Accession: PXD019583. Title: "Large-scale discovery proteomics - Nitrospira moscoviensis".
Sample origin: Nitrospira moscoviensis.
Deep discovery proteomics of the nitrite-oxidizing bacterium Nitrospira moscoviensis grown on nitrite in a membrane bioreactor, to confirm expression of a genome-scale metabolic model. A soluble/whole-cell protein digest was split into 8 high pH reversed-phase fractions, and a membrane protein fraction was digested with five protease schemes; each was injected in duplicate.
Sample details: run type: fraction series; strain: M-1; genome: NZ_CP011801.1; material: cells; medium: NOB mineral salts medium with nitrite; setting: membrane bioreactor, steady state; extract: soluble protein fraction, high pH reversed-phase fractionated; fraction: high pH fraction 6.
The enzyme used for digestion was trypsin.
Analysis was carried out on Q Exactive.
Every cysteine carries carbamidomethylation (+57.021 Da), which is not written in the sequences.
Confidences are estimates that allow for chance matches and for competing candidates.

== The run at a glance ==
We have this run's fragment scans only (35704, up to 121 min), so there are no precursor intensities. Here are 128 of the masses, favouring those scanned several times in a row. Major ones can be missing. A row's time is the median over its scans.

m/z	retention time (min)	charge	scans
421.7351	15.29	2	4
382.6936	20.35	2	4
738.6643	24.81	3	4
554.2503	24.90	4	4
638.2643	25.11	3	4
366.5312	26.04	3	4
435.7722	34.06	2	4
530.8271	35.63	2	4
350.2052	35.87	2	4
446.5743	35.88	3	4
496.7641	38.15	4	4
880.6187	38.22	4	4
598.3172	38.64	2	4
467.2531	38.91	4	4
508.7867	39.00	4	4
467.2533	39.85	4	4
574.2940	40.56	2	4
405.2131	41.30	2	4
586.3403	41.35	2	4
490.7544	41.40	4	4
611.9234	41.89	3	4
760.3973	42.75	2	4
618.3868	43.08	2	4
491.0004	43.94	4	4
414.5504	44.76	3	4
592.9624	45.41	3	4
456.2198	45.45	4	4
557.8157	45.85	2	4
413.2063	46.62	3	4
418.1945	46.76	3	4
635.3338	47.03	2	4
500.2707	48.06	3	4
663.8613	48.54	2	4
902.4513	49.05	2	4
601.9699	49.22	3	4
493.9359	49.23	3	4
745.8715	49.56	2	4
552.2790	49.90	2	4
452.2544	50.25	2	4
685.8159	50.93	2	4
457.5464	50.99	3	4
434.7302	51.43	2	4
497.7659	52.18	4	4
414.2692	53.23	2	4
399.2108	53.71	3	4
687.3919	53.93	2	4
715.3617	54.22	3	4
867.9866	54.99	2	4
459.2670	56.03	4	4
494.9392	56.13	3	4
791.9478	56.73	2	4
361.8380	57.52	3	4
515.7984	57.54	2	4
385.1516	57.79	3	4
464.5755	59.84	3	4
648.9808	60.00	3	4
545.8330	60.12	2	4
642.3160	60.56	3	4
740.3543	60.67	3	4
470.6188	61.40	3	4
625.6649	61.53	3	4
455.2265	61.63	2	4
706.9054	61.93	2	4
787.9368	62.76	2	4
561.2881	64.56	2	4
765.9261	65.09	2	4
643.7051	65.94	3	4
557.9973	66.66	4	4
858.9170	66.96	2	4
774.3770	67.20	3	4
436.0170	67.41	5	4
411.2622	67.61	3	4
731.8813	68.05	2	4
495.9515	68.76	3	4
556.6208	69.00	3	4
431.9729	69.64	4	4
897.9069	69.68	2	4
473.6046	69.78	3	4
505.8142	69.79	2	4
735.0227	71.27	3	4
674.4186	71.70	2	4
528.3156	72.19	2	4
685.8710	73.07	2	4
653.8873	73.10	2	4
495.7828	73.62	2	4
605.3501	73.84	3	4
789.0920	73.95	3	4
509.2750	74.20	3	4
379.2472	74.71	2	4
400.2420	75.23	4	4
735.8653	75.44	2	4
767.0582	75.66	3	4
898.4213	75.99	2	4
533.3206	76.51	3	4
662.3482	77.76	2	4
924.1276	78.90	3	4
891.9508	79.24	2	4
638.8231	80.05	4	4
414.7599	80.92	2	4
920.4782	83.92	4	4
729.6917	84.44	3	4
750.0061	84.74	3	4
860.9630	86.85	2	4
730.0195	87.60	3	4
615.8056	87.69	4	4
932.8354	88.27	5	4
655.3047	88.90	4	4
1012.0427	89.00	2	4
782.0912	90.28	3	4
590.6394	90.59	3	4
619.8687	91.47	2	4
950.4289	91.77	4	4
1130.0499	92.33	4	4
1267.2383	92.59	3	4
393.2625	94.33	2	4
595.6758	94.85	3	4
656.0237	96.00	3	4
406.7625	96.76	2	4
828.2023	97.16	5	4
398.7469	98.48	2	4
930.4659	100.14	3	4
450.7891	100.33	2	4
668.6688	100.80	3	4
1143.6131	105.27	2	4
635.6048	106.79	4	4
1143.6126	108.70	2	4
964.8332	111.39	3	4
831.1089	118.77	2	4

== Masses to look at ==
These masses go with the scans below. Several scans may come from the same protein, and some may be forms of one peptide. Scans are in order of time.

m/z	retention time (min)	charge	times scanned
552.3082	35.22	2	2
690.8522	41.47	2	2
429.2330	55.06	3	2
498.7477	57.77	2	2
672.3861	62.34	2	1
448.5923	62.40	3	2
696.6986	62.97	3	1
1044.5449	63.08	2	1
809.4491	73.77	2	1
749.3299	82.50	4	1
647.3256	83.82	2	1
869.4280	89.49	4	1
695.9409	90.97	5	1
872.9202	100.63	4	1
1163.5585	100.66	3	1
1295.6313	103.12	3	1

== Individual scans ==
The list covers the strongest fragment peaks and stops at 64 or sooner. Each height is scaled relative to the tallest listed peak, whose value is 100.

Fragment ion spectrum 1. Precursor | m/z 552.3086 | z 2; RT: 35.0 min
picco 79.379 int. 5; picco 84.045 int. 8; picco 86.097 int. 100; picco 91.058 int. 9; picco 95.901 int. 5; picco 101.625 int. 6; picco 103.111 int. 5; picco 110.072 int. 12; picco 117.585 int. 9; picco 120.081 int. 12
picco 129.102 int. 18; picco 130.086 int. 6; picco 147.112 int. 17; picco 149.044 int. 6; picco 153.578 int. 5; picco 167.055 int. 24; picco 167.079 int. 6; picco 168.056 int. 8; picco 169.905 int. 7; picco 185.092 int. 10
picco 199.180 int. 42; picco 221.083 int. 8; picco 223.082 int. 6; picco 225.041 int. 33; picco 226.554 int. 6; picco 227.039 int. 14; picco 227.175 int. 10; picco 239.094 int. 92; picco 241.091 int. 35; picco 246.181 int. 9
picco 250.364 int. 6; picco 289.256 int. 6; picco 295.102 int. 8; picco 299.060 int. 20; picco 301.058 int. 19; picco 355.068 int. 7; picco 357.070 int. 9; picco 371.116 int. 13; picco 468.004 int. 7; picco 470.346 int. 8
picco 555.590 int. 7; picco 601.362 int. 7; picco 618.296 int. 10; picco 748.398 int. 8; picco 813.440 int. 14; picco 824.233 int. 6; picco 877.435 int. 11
Likeliest peptide: ILEM[+15.9949]QNLVK, 0.99
Protein: Putative Efflux transporter, membrane fusion protein (NITMOv2_4292, A0A0K2GIH5)
Fragment matches: 84.045: immonium E-18; 86.097: immonium L/I; 129.102: y1-18; 130.086: y1-17; 147.112: y1; 199.180: a2; 227.175: b2; 246.181: y2; 601.362: y5; 748.398: y6; 813.440: y7-64; 877.435: y7

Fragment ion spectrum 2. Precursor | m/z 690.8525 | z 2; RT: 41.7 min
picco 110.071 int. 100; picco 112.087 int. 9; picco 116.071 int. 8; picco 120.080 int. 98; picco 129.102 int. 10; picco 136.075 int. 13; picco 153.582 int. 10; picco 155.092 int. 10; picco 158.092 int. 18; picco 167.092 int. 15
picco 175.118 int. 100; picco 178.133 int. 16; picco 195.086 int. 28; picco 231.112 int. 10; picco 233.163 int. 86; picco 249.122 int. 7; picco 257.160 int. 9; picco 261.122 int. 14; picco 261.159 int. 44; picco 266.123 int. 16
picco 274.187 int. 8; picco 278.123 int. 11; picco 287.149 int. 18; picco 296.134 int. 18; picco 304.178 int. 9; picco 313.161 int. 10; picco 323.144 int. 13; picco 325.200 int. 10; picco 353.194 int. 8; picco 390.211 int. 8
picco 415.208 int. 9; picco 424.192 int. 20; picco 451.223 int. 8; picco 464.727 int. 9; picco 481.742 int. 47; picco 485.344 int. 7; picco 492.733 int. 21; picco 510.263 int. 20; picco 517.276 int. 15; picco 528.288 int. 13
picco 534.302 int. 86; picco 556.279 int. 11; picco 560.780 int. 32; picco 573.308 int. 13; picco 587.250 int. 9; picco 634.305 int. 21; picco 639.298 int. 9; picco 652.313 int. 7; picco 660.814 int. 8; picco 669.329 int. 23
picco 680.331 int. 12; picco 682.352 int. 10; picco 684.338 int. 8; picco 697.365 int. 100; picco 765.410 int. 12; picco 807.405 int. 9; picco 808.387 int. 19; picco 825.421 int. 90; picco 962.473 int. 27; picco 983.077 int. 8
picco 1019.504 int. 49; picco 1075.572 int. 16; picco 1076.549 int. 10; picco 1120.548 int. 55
Likeliest peptide: LFTGHQYPYVR, 0.99
Protein: Uncharacterized protein (NITMOv2_4067, A0A0K2GHQ1)
Fragment matches: 110.071: immonium H; 112.087: immonium R-17; 120.080: immonium F; 136.075: immonium Y; 158.092: y1-17; 167.092: int. GH-28; 175.118: y1; 195.086: int. GH; 231.112: int. FT-18; 233.163: a2; 249.122: int. FT; 257.160: y2-17; 261.122: int. YP; 261.159: b2; 266.123: int. HQ; 274.187: y2; 278.123: int. TGH-18; 296.134: int. TGH; 323.144: int. GHQ; 415.208: b7-18(2+); 424.192: int. TGHQ; 481.742: y7(2+); 510.263: y8(2+); 517.276: y4-17; 528.288: a5; 534.302: y4; 556.279: b5; 560.780: y9(2+); 634.305: y10(2+); 680.331: y5-17; 684.338: b6; 697.365: y5; 808.387: y6-17; 825.421: y6; 962.473: y7; 1019.504: y8; 1120.548: y9

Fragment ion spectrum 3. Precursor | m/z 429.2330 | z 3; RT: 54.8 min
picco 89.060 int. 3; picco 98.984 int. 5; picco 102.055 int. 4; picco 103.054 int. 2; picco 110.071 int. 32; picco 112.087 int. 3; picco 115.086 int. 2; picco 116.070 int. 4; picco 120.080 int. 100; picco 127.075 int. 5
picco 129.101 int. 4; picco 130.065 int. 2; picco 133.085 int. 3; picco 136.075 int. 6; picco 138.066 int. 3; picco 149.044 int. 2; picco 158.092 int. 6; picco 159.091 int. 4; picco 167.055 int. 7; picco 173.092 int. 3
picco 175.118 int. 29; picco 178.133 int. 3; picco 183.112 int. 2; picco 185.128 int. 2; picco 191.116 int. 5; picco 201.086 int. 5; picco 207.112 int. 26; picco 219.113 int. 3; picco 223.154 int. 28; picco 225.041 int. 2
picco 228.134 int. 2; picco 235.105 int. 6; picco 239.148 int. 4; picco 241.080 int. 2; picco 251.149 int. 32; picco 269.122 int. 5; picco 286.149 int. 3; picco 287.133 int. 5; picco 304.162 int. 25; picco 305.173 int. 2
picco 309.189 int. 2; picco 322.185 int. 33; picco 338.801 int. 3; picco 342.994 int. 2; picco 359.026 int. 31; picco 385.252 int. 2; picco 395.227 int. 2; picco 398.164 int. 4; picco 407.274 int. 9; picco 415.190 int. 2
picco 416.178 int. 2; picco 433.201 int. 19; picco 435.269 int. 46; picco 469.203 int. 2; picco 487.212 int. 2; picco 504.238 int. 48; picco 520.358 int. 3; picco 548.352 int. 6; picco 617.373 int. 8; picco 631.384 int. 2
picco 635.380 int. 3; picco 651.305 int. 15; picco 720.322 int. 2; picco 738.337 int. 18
Likeliest peptide: HIALISFAEER, 0.99
Protein: Small ribosomal subunit protein bS18 (rpsR, A0A0K2G8B0)
Fragment matches: 102.055: immonium E; 110.071: immonium H; 112.087: immonium R-17; 120.080: immonium F; 158.092: y1-17; 173.092: int. AE-28; 175.118: y1; 185.128: int. IA; 191.116: int. FA-28; 201.086: int. AE; 207.112: int. SF-28; 219.113: int. FA; 223.154: a2; 235.105: int. SF; 251.149: b2; 286.149: y2-18; 287.133: y2-17; 304.162: y2; 309.189: b6-18(2+); 322.185: b3; 407.274: a4; 415.190: y3-18; 416.178: y3-17; 433.201: y3; 435.269: b4; 487.212: y4-17; 504.238: y4; 520.358: a5; 548.352: b5; 617.373: b6-18; 635.380: b6; 651.305: y5; 720.322: y6-18; 738.337: y6

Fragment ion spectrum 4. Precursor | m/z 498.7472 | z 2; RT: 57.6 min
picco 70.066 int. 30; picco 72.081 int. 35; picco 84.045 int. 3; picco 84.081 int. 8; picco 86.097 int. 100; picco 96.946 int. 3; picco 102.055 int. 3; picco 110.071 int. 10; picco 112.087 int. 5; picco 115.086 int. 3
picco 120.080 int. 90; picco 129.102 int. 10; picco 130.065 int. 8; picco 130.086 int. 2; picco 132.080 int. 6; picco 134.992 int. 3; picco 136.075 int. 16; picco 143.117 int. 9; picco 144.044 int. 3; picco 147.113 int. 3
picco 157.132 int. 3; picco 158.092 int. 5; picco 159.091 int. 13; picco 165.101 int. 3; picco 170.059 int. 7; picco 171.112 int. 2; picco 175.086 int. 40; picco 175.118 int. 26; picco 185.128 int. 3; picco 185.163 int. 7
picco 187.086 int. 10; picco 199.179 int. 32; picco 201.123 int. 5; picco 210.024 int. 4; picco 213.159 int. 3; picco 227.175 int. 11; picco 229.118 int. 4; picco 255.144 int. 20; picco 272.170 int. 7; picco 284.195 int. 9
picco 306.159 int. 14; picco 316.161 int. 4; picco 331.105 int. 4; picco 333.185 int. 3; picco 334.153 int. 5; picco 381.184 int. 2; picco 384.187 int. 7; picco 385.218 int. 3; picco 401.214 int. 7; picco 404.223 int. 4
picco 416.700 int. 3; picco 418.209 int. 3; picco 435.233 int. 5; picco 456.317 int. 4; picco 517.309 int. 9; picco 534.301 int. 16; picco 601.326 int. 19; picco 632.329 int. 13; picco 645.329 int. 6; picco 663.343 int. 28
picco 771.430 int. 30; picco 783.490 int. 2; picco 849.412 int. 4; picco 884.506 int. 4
Likeliest peptide: FWEVYPR, 0.99
Protein: Uncharacterized protein (NITMOv2_4067, A0A0K2GHQ1)
Fragment matches: 70.066: immonium P; 72.081: immonium V; 84.045: immonium E-18; 102.055: immonium E; 112.087: immonium R-17; 120.080: immonium F; 136.075: immonium Y; 158.092: y1-17; 159.091: immonium W; 175.118: y1; 201.123: int. EV-28; 229.118: int. EV; 255.144: y2-17; 272.170: y2; 306.159: a2; 334.153: b2; 416.700: y6-17(2+); 418.209: y3-17; 435.233: y3; 534.301: y4; 645.329: y5-18; 663.343: y5; 849.412: y6

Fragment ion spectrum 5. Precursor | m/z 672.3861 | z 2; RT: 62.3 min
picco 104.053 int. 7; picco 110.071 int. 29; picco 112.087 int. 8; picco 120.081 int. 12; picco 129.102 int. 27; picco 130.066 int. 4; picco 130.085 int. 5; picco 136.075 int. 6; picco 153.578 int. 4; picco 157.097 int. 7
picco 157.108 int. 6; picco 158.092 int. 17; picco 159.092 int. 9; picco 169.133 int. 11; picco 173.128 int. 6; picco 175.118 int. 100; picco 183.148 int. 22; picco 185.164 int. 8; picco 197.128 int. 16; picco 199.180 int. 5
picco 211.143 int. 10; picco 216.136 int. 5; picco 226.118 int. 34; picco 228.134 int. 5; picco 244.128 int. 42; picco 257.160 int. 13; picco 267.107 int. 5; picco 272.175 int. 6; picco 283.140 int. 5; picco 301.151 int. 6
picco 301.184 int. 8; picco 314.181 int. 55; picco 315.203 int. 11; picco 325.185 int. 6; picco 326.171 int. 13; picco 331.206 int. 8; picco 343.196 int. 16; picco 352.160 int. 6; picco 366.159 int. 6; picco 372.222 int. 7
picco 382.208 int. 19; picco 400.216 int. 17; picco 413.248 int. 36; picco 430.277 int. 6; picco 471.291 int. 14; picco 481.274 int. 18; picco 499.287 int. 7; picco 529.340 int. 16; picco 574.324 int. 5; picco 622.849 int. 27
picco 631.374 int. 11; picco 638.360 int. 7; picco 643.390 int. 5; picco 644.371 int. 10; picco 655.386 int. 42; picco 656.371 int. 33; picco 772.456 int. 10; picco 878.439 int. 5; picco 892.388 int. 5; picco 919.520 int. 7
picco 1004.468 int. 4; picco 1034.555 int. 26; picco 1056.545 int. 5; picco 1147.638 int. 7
Likeliest peptide: VPIDFKDAGLLR, 0.99
Protein: Small ribosomal subunit protein bS18 (rpsR, A0A0K2G8B0)
Fragment matches: 112.087: immonium R-17; 120.081: immonium F; 157.108: y1-18; 158.092: y1-17; 169.133: a2; 175.118: y1; 197.128: b2; 326.171: int. PID; 529.340: y5; 574.324: y10(2+); 622.849: y11(2+); 644.371: y6; 772.456: y7; 919.520: y8; 1034.555: y9; 1147.638: y10

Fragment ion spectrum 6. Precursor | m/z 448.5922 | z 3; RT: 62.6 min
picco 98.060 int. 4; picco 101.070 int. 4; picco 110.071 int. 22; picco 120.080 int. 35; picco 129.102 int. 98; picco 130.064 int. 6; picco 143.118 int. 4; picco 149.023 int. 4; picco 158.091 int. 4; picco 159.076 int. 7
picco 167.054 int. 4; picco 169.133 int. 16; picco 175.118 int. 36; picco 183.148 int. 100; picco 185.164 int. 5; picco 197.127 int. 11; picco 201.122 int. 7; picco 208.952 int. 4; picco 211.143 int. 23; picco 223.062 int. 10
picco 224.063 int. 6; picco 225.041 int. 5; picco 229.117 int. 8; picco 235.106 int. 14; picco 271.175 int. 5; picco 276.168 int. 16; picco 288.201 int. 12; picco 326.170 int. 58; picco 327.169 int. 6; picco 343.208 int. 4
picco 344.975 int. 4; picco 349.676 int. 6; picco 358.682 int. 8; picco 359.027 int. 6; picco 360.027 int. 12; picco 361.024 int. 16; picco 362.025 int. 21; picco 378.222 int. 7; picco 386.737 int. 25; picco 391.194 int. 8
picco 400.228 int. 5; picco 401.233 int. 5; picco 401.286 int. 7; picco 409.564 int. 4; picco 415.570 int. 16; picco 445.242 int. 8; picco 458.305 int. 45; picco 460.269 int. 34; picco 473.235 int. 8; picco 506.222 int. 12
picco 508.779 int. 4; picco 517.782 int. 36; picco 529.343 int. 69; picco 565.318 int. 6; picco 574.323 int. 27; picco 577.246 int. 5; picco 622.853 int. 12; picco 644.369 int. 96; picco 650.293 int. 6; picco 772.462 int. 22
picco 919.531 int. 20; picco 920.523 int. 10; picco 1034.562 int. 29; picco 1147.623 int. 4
Same neutral mass as scan 5, at another charge and at about the same time. The peaks in common include that scan's y1, y5, y6, y7, y8, y9, y10(2+) and y11(2+).
Likeliest peptide: VPIDFKDAGLLR, 0.99
Protein: Small ribosomal subunit protein bS18 (rpsR, A0A0K2G8B0)
Fragment matches: 120.080: immonium F; 158.091: y1-17; 169.133: a2; 175.118: y1; 183.148: int. PI-28; 197.127: b2; 201.122: int. ID-28; 211.143: int. PI; 229.117: int. ID; 271.175: y2-17; 276.168: int. FK; 288.201: y2; 326.170: int. PID; 378.222: y7-17(2+); 386.737: y7(2+); 391.194: int. DFK; 401.286: y3; 415.570: y11(3+); 458.305: y4; 460.269: y8(2+); 473.235: int. PIDF; 506.222: int. DFKD; 508.779: y9-18(2+); 517.782: y9(2+); 529.343: y5; 565.318: y10-18(2+); 574.323: y10(2+); 622.853: y11(2+); 644.369: y6; 772.462: y7; 919.531: y8; 1034.562: y9

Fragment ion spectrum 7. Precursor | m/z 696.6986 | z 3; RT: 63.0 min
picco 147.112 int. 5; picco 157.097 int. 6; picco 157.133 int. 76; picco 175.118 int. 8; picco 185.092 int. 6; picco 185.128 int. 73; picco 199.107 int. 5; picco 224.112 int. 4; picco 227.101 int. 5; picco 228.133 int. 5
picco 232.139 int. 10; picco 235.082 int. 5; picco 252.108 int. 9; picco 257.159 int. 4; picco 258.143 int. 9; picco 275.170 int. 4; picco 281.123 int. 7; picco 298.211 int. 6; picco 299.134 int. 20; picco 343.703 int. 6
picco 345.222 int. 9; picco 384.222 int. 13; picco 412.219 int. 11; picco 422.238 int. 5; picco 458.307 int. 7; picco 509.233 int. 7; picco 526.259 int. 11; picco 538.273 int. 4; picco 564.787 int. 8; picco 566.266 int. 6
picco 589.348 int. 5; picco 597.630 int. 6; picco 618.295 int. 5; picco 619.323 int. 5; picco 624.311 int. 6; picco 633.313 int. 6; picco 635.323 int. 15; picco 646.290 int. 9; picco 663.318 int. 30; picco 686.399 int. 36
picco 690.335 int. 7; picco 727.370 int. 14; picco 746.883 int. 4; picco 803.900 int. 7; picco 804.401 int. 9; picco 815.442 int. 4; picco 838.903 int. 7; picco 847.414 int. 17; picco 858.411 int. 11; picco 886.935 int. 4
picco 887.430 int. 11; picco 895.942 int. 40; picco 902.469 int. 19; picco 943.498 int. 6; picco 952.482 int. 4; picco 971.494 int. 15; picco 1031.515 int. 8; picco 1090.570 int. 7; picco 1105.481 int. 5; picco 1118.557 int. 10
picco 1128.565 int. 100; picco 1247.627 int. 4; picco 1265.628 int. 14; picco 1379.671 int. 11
Likeliest peptide: AIIPSNINHPESEPMIIGR, 0.99
Protein: Phosphomethylpyrimidine synthase (thiC, A0A0K2G9W3)
Fragment matches: 157.097: int. PS-28; 157.133: a2; 175.118: y1; 185.092: int. PS; 185.128: b2; 199.107: int. PE-28; 224.112: int. NH-28; 227.101: int. PE; 228.133: int. NI; 232.139: y2; 252.108: int. NH; 281.123: int. PSN-18; 298.211: b3; 299.134: int. PSN; 343.703: y6(2+); 345.222: y3; 412.219: int. IPSN; 458.307: y4; 526.259: int. PSNIN; 564.787: y10(2+); 589.348: y5; 597.630: y16(3+); 624.311: y11-18(2+); 633.313: y11(2+); 635.323: y17(3+); 663.318: int. PSNINH; 686.399: y6; 690.335: y12(2+); 746.883: y13(2+); 803.900: y14(2+); 804.401: y14(2+) iso1; 815.442: y7; 838.903: y15-17(2+); 847.414: y15(2+); 886.935: y16-18(2+); 887.430: y16-17(2+); 895.942: y16(2+); 902.469: y8; 943.498: b9-17; 952.482: y17(2+); 1031.515: y9; 1128.565: y10; 1265.628: y11; 1379.671: y12
Probably mixed in: DRVLQDMLFQK (2+, m/z 696.87): 147.112: y1; 275.170: y2; 422.238: y3; 727.370: b6; 858.411: b7; 971.494: b8; 1118.557: b9

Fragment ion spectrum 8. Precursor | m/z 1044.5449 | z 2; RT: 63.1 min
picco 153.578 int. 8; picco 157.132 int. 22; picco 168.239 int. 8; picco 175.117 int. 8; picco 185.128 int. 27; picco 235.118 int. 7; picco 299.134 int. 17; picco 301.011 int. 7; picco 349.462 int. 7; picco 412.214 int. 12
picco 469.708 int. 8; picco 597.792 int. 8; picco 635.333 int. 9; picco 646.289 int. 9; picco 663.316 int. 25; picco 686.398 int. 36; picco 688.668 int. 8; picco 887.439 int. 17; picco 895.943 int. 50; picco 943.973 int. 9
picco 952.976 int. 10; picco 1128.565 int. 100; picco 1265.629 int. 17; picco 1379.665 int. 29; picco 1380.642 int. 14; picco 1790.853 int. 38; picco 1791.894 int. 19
The same neutral mass as scan 7, in a different charge state and at about the same time. Shared peaks include scan 7's b2, y1, y6, y10, y11, y12 and y16(2+).
Likeliest peptide: AIIPSNINHPESEPMIIGR, 0.90
Protein: Phosphomethylpyrimidine synthase (thiC, A0A0K2G9W3)
Fragment matches: 157.132: a2; 175.117: y1; 185.128: b2; 235.118: int. HP; 299.134: int. PSN; 412.214: int. IPSN; 663.316: int. PSNINH; 686.398: y6; 895.943: y16(2+); 943.973: y17-17(2+); 1128.565: y10; 1265.629: y11; 1379.665: y12

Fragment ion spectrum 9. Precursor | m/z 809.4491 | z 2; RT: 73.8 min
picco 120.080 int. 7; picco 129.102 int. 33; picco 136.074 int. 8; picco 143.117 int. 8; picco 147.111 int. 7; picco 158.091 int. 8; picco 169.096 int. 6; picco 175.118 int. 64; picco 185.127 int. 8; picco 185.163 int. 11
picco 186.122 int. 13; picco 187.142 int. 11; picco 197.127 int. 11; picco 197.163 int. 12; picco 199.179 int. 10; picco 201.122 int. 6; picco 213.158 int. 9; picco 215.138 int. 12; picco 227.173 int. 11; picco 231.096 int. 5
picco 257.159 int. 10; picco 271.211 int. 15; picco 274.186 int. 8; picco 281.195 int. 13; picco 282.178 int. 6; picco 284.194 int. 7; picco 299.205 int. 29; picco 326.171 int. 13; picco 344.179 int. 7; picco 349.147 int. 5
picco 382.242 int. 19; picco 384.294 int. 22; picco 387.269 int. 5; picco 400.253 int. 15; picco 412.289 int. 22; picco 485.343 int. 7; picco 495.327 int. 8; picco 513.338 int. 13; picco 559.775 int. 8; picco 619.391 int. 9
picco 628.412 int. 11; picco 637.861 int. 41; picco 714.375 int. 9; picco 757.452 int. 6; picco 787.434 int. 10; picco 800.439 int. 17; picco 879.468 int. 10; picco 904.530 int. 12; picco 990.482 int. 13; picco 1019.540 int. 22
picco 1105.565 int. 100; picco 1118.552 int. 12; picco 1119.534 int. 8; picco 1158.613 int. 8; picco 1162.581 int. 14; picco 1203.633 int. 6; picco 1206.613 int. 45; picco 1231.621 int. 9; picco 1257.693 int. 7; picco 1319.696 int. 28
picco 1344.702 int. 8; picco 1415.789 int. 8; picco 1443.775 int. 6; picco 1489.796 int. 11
Likeliest peptide: KGIITPEMEFIAIR, 0.98
Protein: Phosphomethylpyrimidine synthase (thiC, A0A0K2G9W3)
Fragment matches: 120.080: immonium F; 158.091: y1-17; 169.096: b2-17; 175.118: y1; 185.127: int. IA; 186.122: b2; 199.179: int. II-28; 227.173: int. II; 271.211: a3; 281.195: b3-18; 282.178: b3-17; 284.194: int. GII; 299.205: b3; 384.294: a4; 412.289: b4; 485.343: a5; 495.327: b5-18; 513.338: b5; 619.391: y5; 800.439: p-18(2+); 879.468: y7; 1105.565: y9; 1206.613: y10; 1319.696: y11; 1415.789: a13; 1443.775: b13; 1489.796: y13
Probably mixed in: LTEVRDFEQLIVR (2+, m/z 809.45): 215.138: b2; 274.186: y2; 344.179: b3; 387.269: y3; 628.412: y5; 714.375: b6; 757.452: y6; 990.482: b8; 1019.540: y8; 1231.621: b10; 1344.702: b11

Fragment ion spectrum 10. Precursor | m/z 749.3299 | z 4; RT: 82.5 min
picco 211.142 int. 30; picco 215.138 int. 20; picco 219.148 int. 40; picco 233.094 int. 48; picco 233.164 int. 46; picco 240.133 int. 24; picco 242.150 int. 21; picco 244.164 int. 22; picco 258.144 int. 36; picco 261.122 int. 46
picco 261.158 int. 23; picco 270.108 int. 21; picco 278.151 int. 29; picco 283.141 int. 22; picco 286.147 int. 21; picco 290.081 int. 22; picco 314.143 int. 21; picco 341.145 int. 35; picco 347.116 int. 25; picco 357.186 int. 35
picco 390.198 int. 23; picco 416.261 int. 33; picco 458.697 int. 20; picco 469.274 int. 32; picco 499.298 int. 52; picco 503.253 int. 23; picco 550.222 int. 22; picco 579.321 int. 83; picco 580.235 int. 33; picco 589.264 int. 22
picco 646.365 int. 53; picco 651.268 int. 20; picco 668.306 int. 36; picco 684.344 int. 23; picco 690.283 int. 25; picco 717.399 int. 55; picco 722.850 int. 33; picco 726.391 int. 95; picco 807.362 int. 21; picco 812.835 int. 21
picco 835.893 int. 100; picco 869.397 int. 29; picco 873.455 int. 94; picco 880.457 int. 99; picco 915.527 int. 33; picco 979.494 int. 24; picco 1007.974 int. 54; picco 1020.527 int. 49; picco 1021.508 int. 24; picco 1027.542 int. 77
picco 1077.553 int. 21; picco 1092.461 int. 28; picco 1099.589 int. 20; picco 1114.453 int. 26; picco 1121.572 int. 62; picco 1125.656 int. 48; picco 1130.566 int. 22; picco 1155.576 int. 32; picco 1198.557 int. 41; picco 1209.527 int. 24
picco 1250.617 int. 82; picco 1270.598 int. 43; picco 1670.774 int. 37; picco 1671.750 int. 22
Likeliest peptide: WCLAHHQENFAYTHFEEICEIMK picked at isotope +1, 0.30; or anything else, 0.70
Protein: Phosphomethylpyrimidine synthase (thiC, A0A0K2G9W3), if the peptide is right
Fragment matches: 261.122: y2-17; 278.151: y2; 347.116: b2; 458.697: b7-17(2+); 503.253: y4-17; 580.235: b9-17(2+); 668.306: b5; 835.893: y13(2+); 1092.461: b17-17(2+); 1198.557: y9; 1670.774: y13

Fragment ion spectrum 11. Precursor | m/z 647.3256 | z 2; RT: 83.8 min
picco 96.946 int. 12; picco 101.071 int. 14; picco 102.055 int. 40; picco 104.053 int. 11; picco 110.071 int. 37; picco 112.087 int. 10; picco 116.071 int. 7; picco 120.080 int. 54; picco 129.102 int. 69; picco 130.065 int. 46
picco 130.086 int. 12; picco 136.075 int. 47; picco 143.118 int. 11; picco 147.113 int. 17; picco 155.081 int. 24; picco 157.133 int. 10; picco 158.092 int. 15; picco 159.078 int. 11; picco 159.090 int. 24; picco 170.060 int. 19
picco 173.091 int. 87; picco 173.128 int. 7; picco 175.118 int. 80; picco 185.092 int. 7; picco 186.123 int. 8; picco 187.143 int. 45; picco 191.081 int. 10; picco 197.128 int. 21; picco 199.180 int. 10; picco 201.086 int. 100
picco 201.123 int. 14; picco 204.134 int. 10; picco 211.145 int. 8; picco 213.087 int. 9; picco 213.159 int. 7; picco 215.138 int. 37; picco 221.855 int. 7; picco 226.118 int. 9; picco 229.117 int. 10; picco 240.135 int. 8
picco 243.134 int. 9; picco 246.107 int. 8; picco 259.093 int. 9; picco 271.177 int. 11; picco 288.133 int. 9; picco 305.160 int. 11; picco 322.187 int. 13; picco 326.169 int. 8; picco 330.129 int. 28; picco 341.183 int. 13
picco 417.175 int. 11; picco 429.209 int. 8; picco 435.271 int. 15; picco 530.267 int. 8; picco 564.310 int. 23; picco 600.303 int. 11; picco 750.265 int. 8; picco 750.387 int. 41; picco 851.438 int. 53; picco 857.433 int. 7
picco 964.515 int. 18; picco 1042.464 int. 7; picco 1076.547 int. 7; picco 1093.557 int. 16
Likeliest peptide: AEELTWEIFR, 0.99
Protein: Phosphomethylpyrimidine synthase (thiC, A0A0K2G9W3)
Fragment matches: 102.055: immonium E; 112.087: immonium R-17; 120.080: immonium F; 158.092: y1-17; 159.090: immonium W; 173.091: a2; 175.118: y1; 187.143: int. LT-28; 197.128: int. LT-18; 201.086: b2; 215.138: int. LT; 243.134: int. EL; 259.093: int. EE; 288.133: int. TW; 305.160: y2-17; 322.187: y2; 330.129: b3; 417.175: int. TWE; 429.209: int. WEI; 435.271: y3; 564.310: y4; 750.387: y5; 851.438: y6; 964.515: y7; 1076.547: y8-17; 1093.557: y8

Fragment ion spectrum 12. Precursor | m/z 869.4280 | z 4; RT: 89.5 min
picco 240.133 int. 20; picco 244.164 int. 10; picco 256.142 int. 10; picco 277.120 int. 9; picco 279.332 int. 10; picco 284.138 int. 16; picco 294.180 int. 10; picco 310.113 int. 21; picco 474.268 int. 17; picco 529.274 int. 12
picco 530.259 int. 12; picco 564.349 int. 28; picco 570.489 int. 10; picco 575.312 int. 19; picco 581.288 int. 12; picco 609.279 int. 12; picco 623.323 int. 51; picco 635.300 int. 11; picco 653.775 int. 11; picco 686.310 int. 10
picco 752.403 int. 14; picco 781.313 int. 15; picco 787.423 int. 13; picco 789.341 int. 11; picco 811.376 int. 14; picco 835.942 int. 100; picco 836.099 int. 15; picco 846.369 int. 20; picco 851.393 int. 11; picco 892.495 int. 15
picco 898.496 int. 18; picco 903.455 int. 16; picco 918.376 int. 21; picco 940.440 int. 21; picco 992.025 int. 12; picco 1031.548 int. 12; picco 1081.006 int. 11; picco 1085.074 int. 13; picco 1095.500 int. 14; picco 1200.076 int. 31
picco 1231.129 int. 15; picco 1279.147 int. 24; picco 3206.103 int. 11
Likeliest peptide: N[+0.9840]GHGGGTAQHPGFSWGAAIPAAITPEFVRDEVAR, 0.85; or anything else, 0.15
Protein: Phosphomethylpyrimidine synthase (thiC, A0A0K2G9W3)
Fragment matches: 240.133: int. PAA; 310.113: b3; 474.268: y4; 653.775: b14(2+); 781.313: b9; 787.423: y14(2+); 835.942: y15(2+); 846.369: b18(2+); 892.495: y16(2+); 918.376: b10; 992.025: y19(2+); 1085.074: y20(2+); 1279.147: y24(2+)

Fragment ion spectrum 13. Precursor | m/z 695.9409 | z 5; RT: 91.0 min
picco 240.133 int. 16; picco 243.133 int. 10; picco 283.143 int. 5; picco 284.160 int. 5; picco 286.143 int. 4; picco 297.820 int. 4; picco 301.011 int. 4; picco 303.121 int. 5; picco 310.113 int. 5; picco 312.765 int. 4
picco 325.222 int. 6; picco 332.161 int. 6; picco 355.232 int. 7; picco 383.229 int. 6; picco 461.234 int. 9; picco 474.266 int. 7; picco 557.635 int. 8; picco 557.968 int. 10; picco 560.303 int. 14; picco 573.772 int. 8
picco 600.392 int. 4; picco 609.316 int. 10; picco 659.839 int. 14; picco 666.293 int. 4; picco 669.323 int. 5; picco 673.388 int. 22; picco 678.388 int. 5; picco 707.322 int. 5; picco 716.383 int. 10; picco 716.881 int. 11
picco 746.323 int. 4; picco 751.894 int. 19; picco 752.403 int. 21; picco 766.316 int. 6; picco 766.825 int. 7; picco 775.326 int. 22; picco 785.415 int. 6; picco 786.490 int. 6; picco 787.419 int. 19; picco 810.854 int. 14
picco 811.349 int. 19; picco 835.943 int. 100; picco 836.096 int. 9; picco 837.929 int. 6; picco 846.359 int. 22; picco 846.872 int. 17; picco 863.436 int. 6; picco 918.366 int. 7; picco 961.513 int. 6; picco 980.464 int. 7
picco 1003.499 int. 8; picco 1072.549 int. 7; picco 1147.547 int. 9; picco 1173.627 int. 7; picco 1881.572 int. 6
Likeliest peptide: N[+0.9840]GHGGGTAQHPGFSWGAAIPAAITPEFVRDEVAR picked at isotope +1, 0.90
Protein: Phosphomethylpyrimidine synthase (thiC, A0A0K2G9W3)
Fragment matches: 240.133: int. PAA; 286.143: y5-18(2+); 310.113: b3; 383.229: int. AITP; 474.266: y4; 557.635: y15(3+); 557.968: y15(3+) iso1; 609.316: y10(2+); 659.839: y11(2+); 716.383: y12(2+); 716.881: y12(2+) iso1; 751.894: y13(2+); 752.403: y13(2+) iso1; 766.316: b16-18(2+); 766.825: b16-17(2+); 775.326: b16(2+); 787.419: y14(2+); 810.854: b17(2+); 811.349: b17(2+) iso1; 835.943: y15(2+); 846.359: b18(2+); 918.366: b10

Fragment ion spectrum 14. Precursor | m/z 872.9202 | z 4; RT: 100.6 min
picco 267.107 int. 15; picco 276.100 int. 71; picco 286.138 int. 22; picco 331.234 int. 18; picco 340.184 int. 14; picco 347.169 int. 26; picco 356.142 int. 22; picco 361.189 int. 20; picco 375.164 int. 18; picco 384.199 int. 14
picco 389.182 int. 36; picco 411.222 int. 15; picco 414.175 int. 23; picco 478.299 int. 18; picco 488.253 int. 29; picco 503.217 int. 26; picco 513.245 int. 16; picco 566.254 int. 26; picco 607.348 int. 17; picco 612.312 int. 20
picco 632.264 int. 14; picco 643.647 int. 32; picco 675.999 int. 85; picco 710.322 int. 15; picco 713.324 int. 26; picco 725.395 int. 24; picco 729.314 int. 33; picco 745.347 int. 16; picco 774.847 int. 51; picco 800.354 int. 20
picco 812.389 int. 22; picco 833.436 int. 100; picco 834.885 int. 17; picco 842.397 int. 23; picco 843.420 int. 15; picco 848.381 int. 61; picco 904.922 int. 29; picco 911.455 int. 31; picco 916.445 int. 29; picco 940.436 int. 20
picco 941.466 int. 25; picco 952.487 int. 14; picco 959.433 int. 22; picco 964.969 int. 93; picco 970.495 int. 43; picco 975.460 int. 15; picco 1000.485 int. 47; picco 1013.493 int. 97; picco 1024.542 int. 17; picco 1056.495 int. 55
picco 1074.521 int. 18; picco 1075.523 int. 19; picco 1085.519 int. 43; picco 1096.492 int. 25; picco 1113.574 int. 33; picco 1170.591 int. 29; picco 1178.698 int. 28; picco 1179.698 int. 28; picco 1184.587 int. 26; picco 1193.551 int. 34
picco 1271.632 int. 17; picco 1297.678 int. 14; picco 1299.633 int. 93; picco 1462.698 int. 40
Likeliest peptide: SGMIVVFHELGEYPPGGYQELVDHPEEFLAK picked at isotope +1, 0.99
Protein: Uncharacterized protein (NITMOv2_4067, A0A0K2GHQ1)
Fragment matches: 267.107: int. HE; 276.100: b3; 331.234: y3; 356.142: int. PEE; 361.189: a4; 375.164: int. PGGY; 384.199: int. VFH; 389.182: b4; 414.175: int. FHE; 478.299: y4; 488.253: b5; 513.245: int. VFHE; 607.348: y5; 632.264: int. PGGYQE; 643.647: y17(3+); 675.999: y18(3+); 833.436: y7; 916.445: y16(2+); 952.487: y8-18; 964.969: y17(2+); 970.495: y8; 1000.485: b9; 1013.493: y18(2+); 1085.519: y9; 1113.574: b10; 1170.591: b11; 1184.587: y10; 1271.632: a12; 1297.678: y11; 1299.633: b12; 1462.698: b13

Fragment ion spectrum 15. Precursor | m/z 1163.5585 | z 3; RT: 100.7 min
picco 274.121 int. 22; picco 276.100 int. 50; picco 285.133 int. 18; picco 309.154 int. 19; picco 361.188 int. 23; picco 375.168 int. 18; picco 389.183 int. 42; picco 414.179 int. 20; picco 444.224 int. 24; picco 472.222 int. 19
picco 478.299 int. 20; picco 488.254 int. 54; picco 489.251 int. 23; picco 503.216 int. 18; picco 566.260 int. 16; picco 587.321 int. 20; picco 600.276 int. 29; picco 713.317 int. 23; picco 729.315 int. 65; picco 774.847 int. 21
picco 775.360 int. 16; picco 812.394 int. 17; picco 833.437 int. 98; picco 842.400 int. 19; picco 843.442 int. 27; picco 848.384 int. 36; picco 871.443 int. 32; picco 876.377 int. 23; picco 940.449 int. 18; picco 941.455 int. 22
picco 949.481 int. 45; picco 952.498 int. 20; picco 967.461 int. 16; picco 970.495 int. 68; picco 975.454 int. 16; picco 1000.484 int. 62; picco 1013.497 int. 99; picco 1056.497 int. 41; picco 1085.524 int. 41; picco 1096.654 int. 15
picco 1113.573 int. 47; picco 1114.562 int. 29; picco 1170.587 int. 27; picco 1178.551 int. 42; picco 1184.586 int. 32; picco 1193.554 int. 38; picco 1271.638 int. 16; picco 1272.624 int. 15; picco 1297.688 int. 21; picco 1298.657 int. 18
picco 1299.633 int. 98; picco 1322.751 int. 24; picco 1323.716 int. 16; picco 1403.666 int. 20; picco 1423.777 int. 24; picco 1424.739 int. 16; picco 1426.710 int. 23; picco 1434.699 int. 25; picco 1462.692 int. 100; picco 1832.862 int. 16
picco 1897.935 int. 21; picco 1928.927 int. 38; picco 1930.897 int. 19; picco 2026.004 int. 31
Likeliest peptide: SGMIVVFHELGEYPPGGYQELVDHPEEFLAK picked at isotope +1, 0.99
Protein: Uncharacterized protein (NITMOv2_4067, A0A0K2GHQ1)
Fragment matches: 276.100: b3; 285.133: int. FH; 309.154: int. PPGG; 361.188: a4; 389.183: b4; 478.299: y4; 488.254: b5; 587.321: b6; 600.276: int. PPGGYQ; 833.437: y7; 871.443: b8; 952.498: y8-18; 967.461: b18(2+); 970.495: y8; 1000.484: b9; 1013.497: y18(2+); 1085.524: y9; 1113.573: b10; 1170.587: b11; 1184.586: y10; 1193.554: b22-17(2+); 1271.638: a12; 1297.688: y11; 1299.633: b12; 1426.710: y12; 1434.699: a13; 1462.692: b13; 1928.927: y17; 2026.004: y18

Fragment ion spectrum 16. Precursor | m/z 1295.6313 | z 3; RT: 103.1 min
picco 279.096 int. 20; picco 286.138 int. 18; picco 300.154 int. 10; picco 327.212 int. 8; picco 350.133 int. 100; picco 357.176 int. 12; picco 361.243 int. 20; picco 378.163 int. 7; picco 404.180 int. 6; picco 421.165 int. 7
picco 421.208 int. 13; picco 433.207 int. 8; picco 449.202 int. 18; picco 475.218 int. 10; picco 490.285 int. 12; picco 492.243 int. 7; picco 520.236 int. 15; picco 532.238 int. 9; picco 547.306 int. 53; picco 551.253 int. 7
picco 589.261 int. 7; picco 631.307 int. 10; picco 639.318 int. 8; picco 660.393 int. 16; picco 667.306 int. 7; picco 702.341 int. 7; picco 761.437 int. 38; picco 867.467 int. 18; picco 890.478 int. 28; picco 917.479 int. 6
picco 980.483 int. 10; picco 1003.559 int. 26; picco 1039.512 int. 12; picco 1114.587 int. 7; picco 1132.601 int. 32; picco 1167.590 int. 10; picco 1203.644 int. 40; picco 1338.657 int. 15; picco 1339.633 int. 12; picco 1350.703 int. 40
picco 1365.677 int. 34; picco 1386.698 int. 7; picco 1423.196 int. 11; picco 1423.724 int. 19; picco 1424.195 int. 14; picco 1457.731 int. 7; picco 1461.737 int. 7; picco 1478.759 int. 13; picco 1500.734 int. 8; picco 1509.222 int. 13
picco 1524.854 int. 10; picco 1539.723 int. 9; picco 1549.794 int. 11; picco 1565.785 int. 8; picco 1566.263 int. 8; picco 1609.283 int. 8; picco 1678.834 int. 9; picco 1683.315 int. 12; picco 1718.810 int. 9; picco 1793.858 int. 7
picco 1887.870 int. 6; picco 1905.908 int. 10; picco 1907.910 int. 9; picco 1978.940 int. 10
Likeliest peptide: AYDVAFSLGDGLRPGSIADANDEAQFAELETLGELTK picked at isotope +1, 0.99
Protein: Phosphomethylpyrimidine synthase (thiC, A0A0K2G9W3)
Fragment matches: 279.096: int. YD; 286.138: int. DVA; 300.154: int. IAD; 327.212: int. GLR; 350.133: b3; 361.243: y3; 378.163: int. YDV; 421.208: a4; 433.207: int. DVAF; 449.202: b4; 490.285: y4; 492.243: a5; 520.236: b5; 547.306: y5; 660.393: y6; 667.306: b6; 761.437: y7; 890.478: y8; 980.483: b20-17(2+); 1003.559: y9; 1114.587: y10-18; 1132.601: y10; 1203.644: y11; 1350.703: y12; 1365.677: b13; 1423.196: y27(2+); 1461.737: y13-17; 1478.759: y13; 1500.734: y29-17(2+); 1509.222: y29(2+); 1549.794: y14; 1565.785: y30(2+); 1609.283: y31(2+); 1678.834: y15; 1793.858: y16; 1905.908: b19; 1907.910: y17; 1978.940: y18

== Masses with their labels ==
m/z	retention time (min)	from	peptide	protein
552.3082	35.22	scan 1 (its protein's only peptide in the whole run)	ILEM[+15.9949]QNLVK	Putative Efflux transporter, membrane fusion protein (A0A0K2GIH5) (rests on one peptide)
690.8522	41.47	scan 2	LFTGHQYPYVR	Uncharacterized protein (A0A0K2GHQ1)
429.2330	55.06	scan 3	HIALISFAEER	rpsR
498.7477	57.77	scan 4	FWEVYPR	Uncharacterized protein (A0A0K2GHQ1)
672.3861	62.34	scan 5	VPIDFKDAGLLR	rpsR
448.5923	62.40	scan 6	VPIDFKDAGLLR	rpsR
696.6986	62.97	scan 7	AIIPSNINHPESEPMIIGR	thiC
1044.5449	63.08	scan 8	AIIPSNINHPESEPMIIGR	thiC
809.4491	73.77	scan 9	KGIITPEMEFIAIR	thiC
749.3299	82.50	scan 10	WCLAHHQENFAYTHFEEICEIMK picked at isotope +1 (only a guess)	thiC, if the peptide is right
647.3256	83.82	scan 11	AEELTWEIFR	thiC
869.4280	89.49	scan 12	N[+0.9840]GHGGGTAQHPGFSWGAAIPAAITPEFVRDEVAR	thiC
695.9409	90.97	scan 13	N[+0.9840]GHGGGTAQHPGFSWGAAIPAAITPEFVRDEVAR picked at isotope +1	thiC
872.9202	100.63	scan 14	SGMIVVFHELGEYPPGGYQELVDHPEEFLAK picked at isotope +1	Uncharacterized protein (A0A0K2GHQ1)
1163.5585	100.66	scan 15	SGMIVVFHELGEYPPGGYQELVDHPEEFLAK picked at isotope +1	Uncharacterized protein (A0A0K2GHQ1)
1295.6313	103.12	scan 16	AYDVAFSLGDGLRPGSIADANDEAQFAELETLGELTK picked at isotope +1	thiC

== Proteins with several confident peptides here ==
- Scans 2, 4, 14 and 15: 3 peptides of Uncharacterized protein (NITMOv2_4067, A0A0K2GHQ1). These scans cover residues 18-28, 55-61 and 72-102 of its 137 residues.
- Scans 3, 5 and 6: 2 peptides of Small ribosomal subunit protein bS18 (rpsR, A0A0K2G8B0). These scans cover residues 25-36 and 70-80 of its 80 residues.
- Scans 7, 8, 9, 11, 12, 13 and 16: 5 peptides of Phosphomethylpyrimidine synthase (thiC, A0A0K2G9W3). These scans cover residues 151-164, 179-212, 215-233, 310-319 and 388-424 of its 635 residues. Scan 10 may belong here too.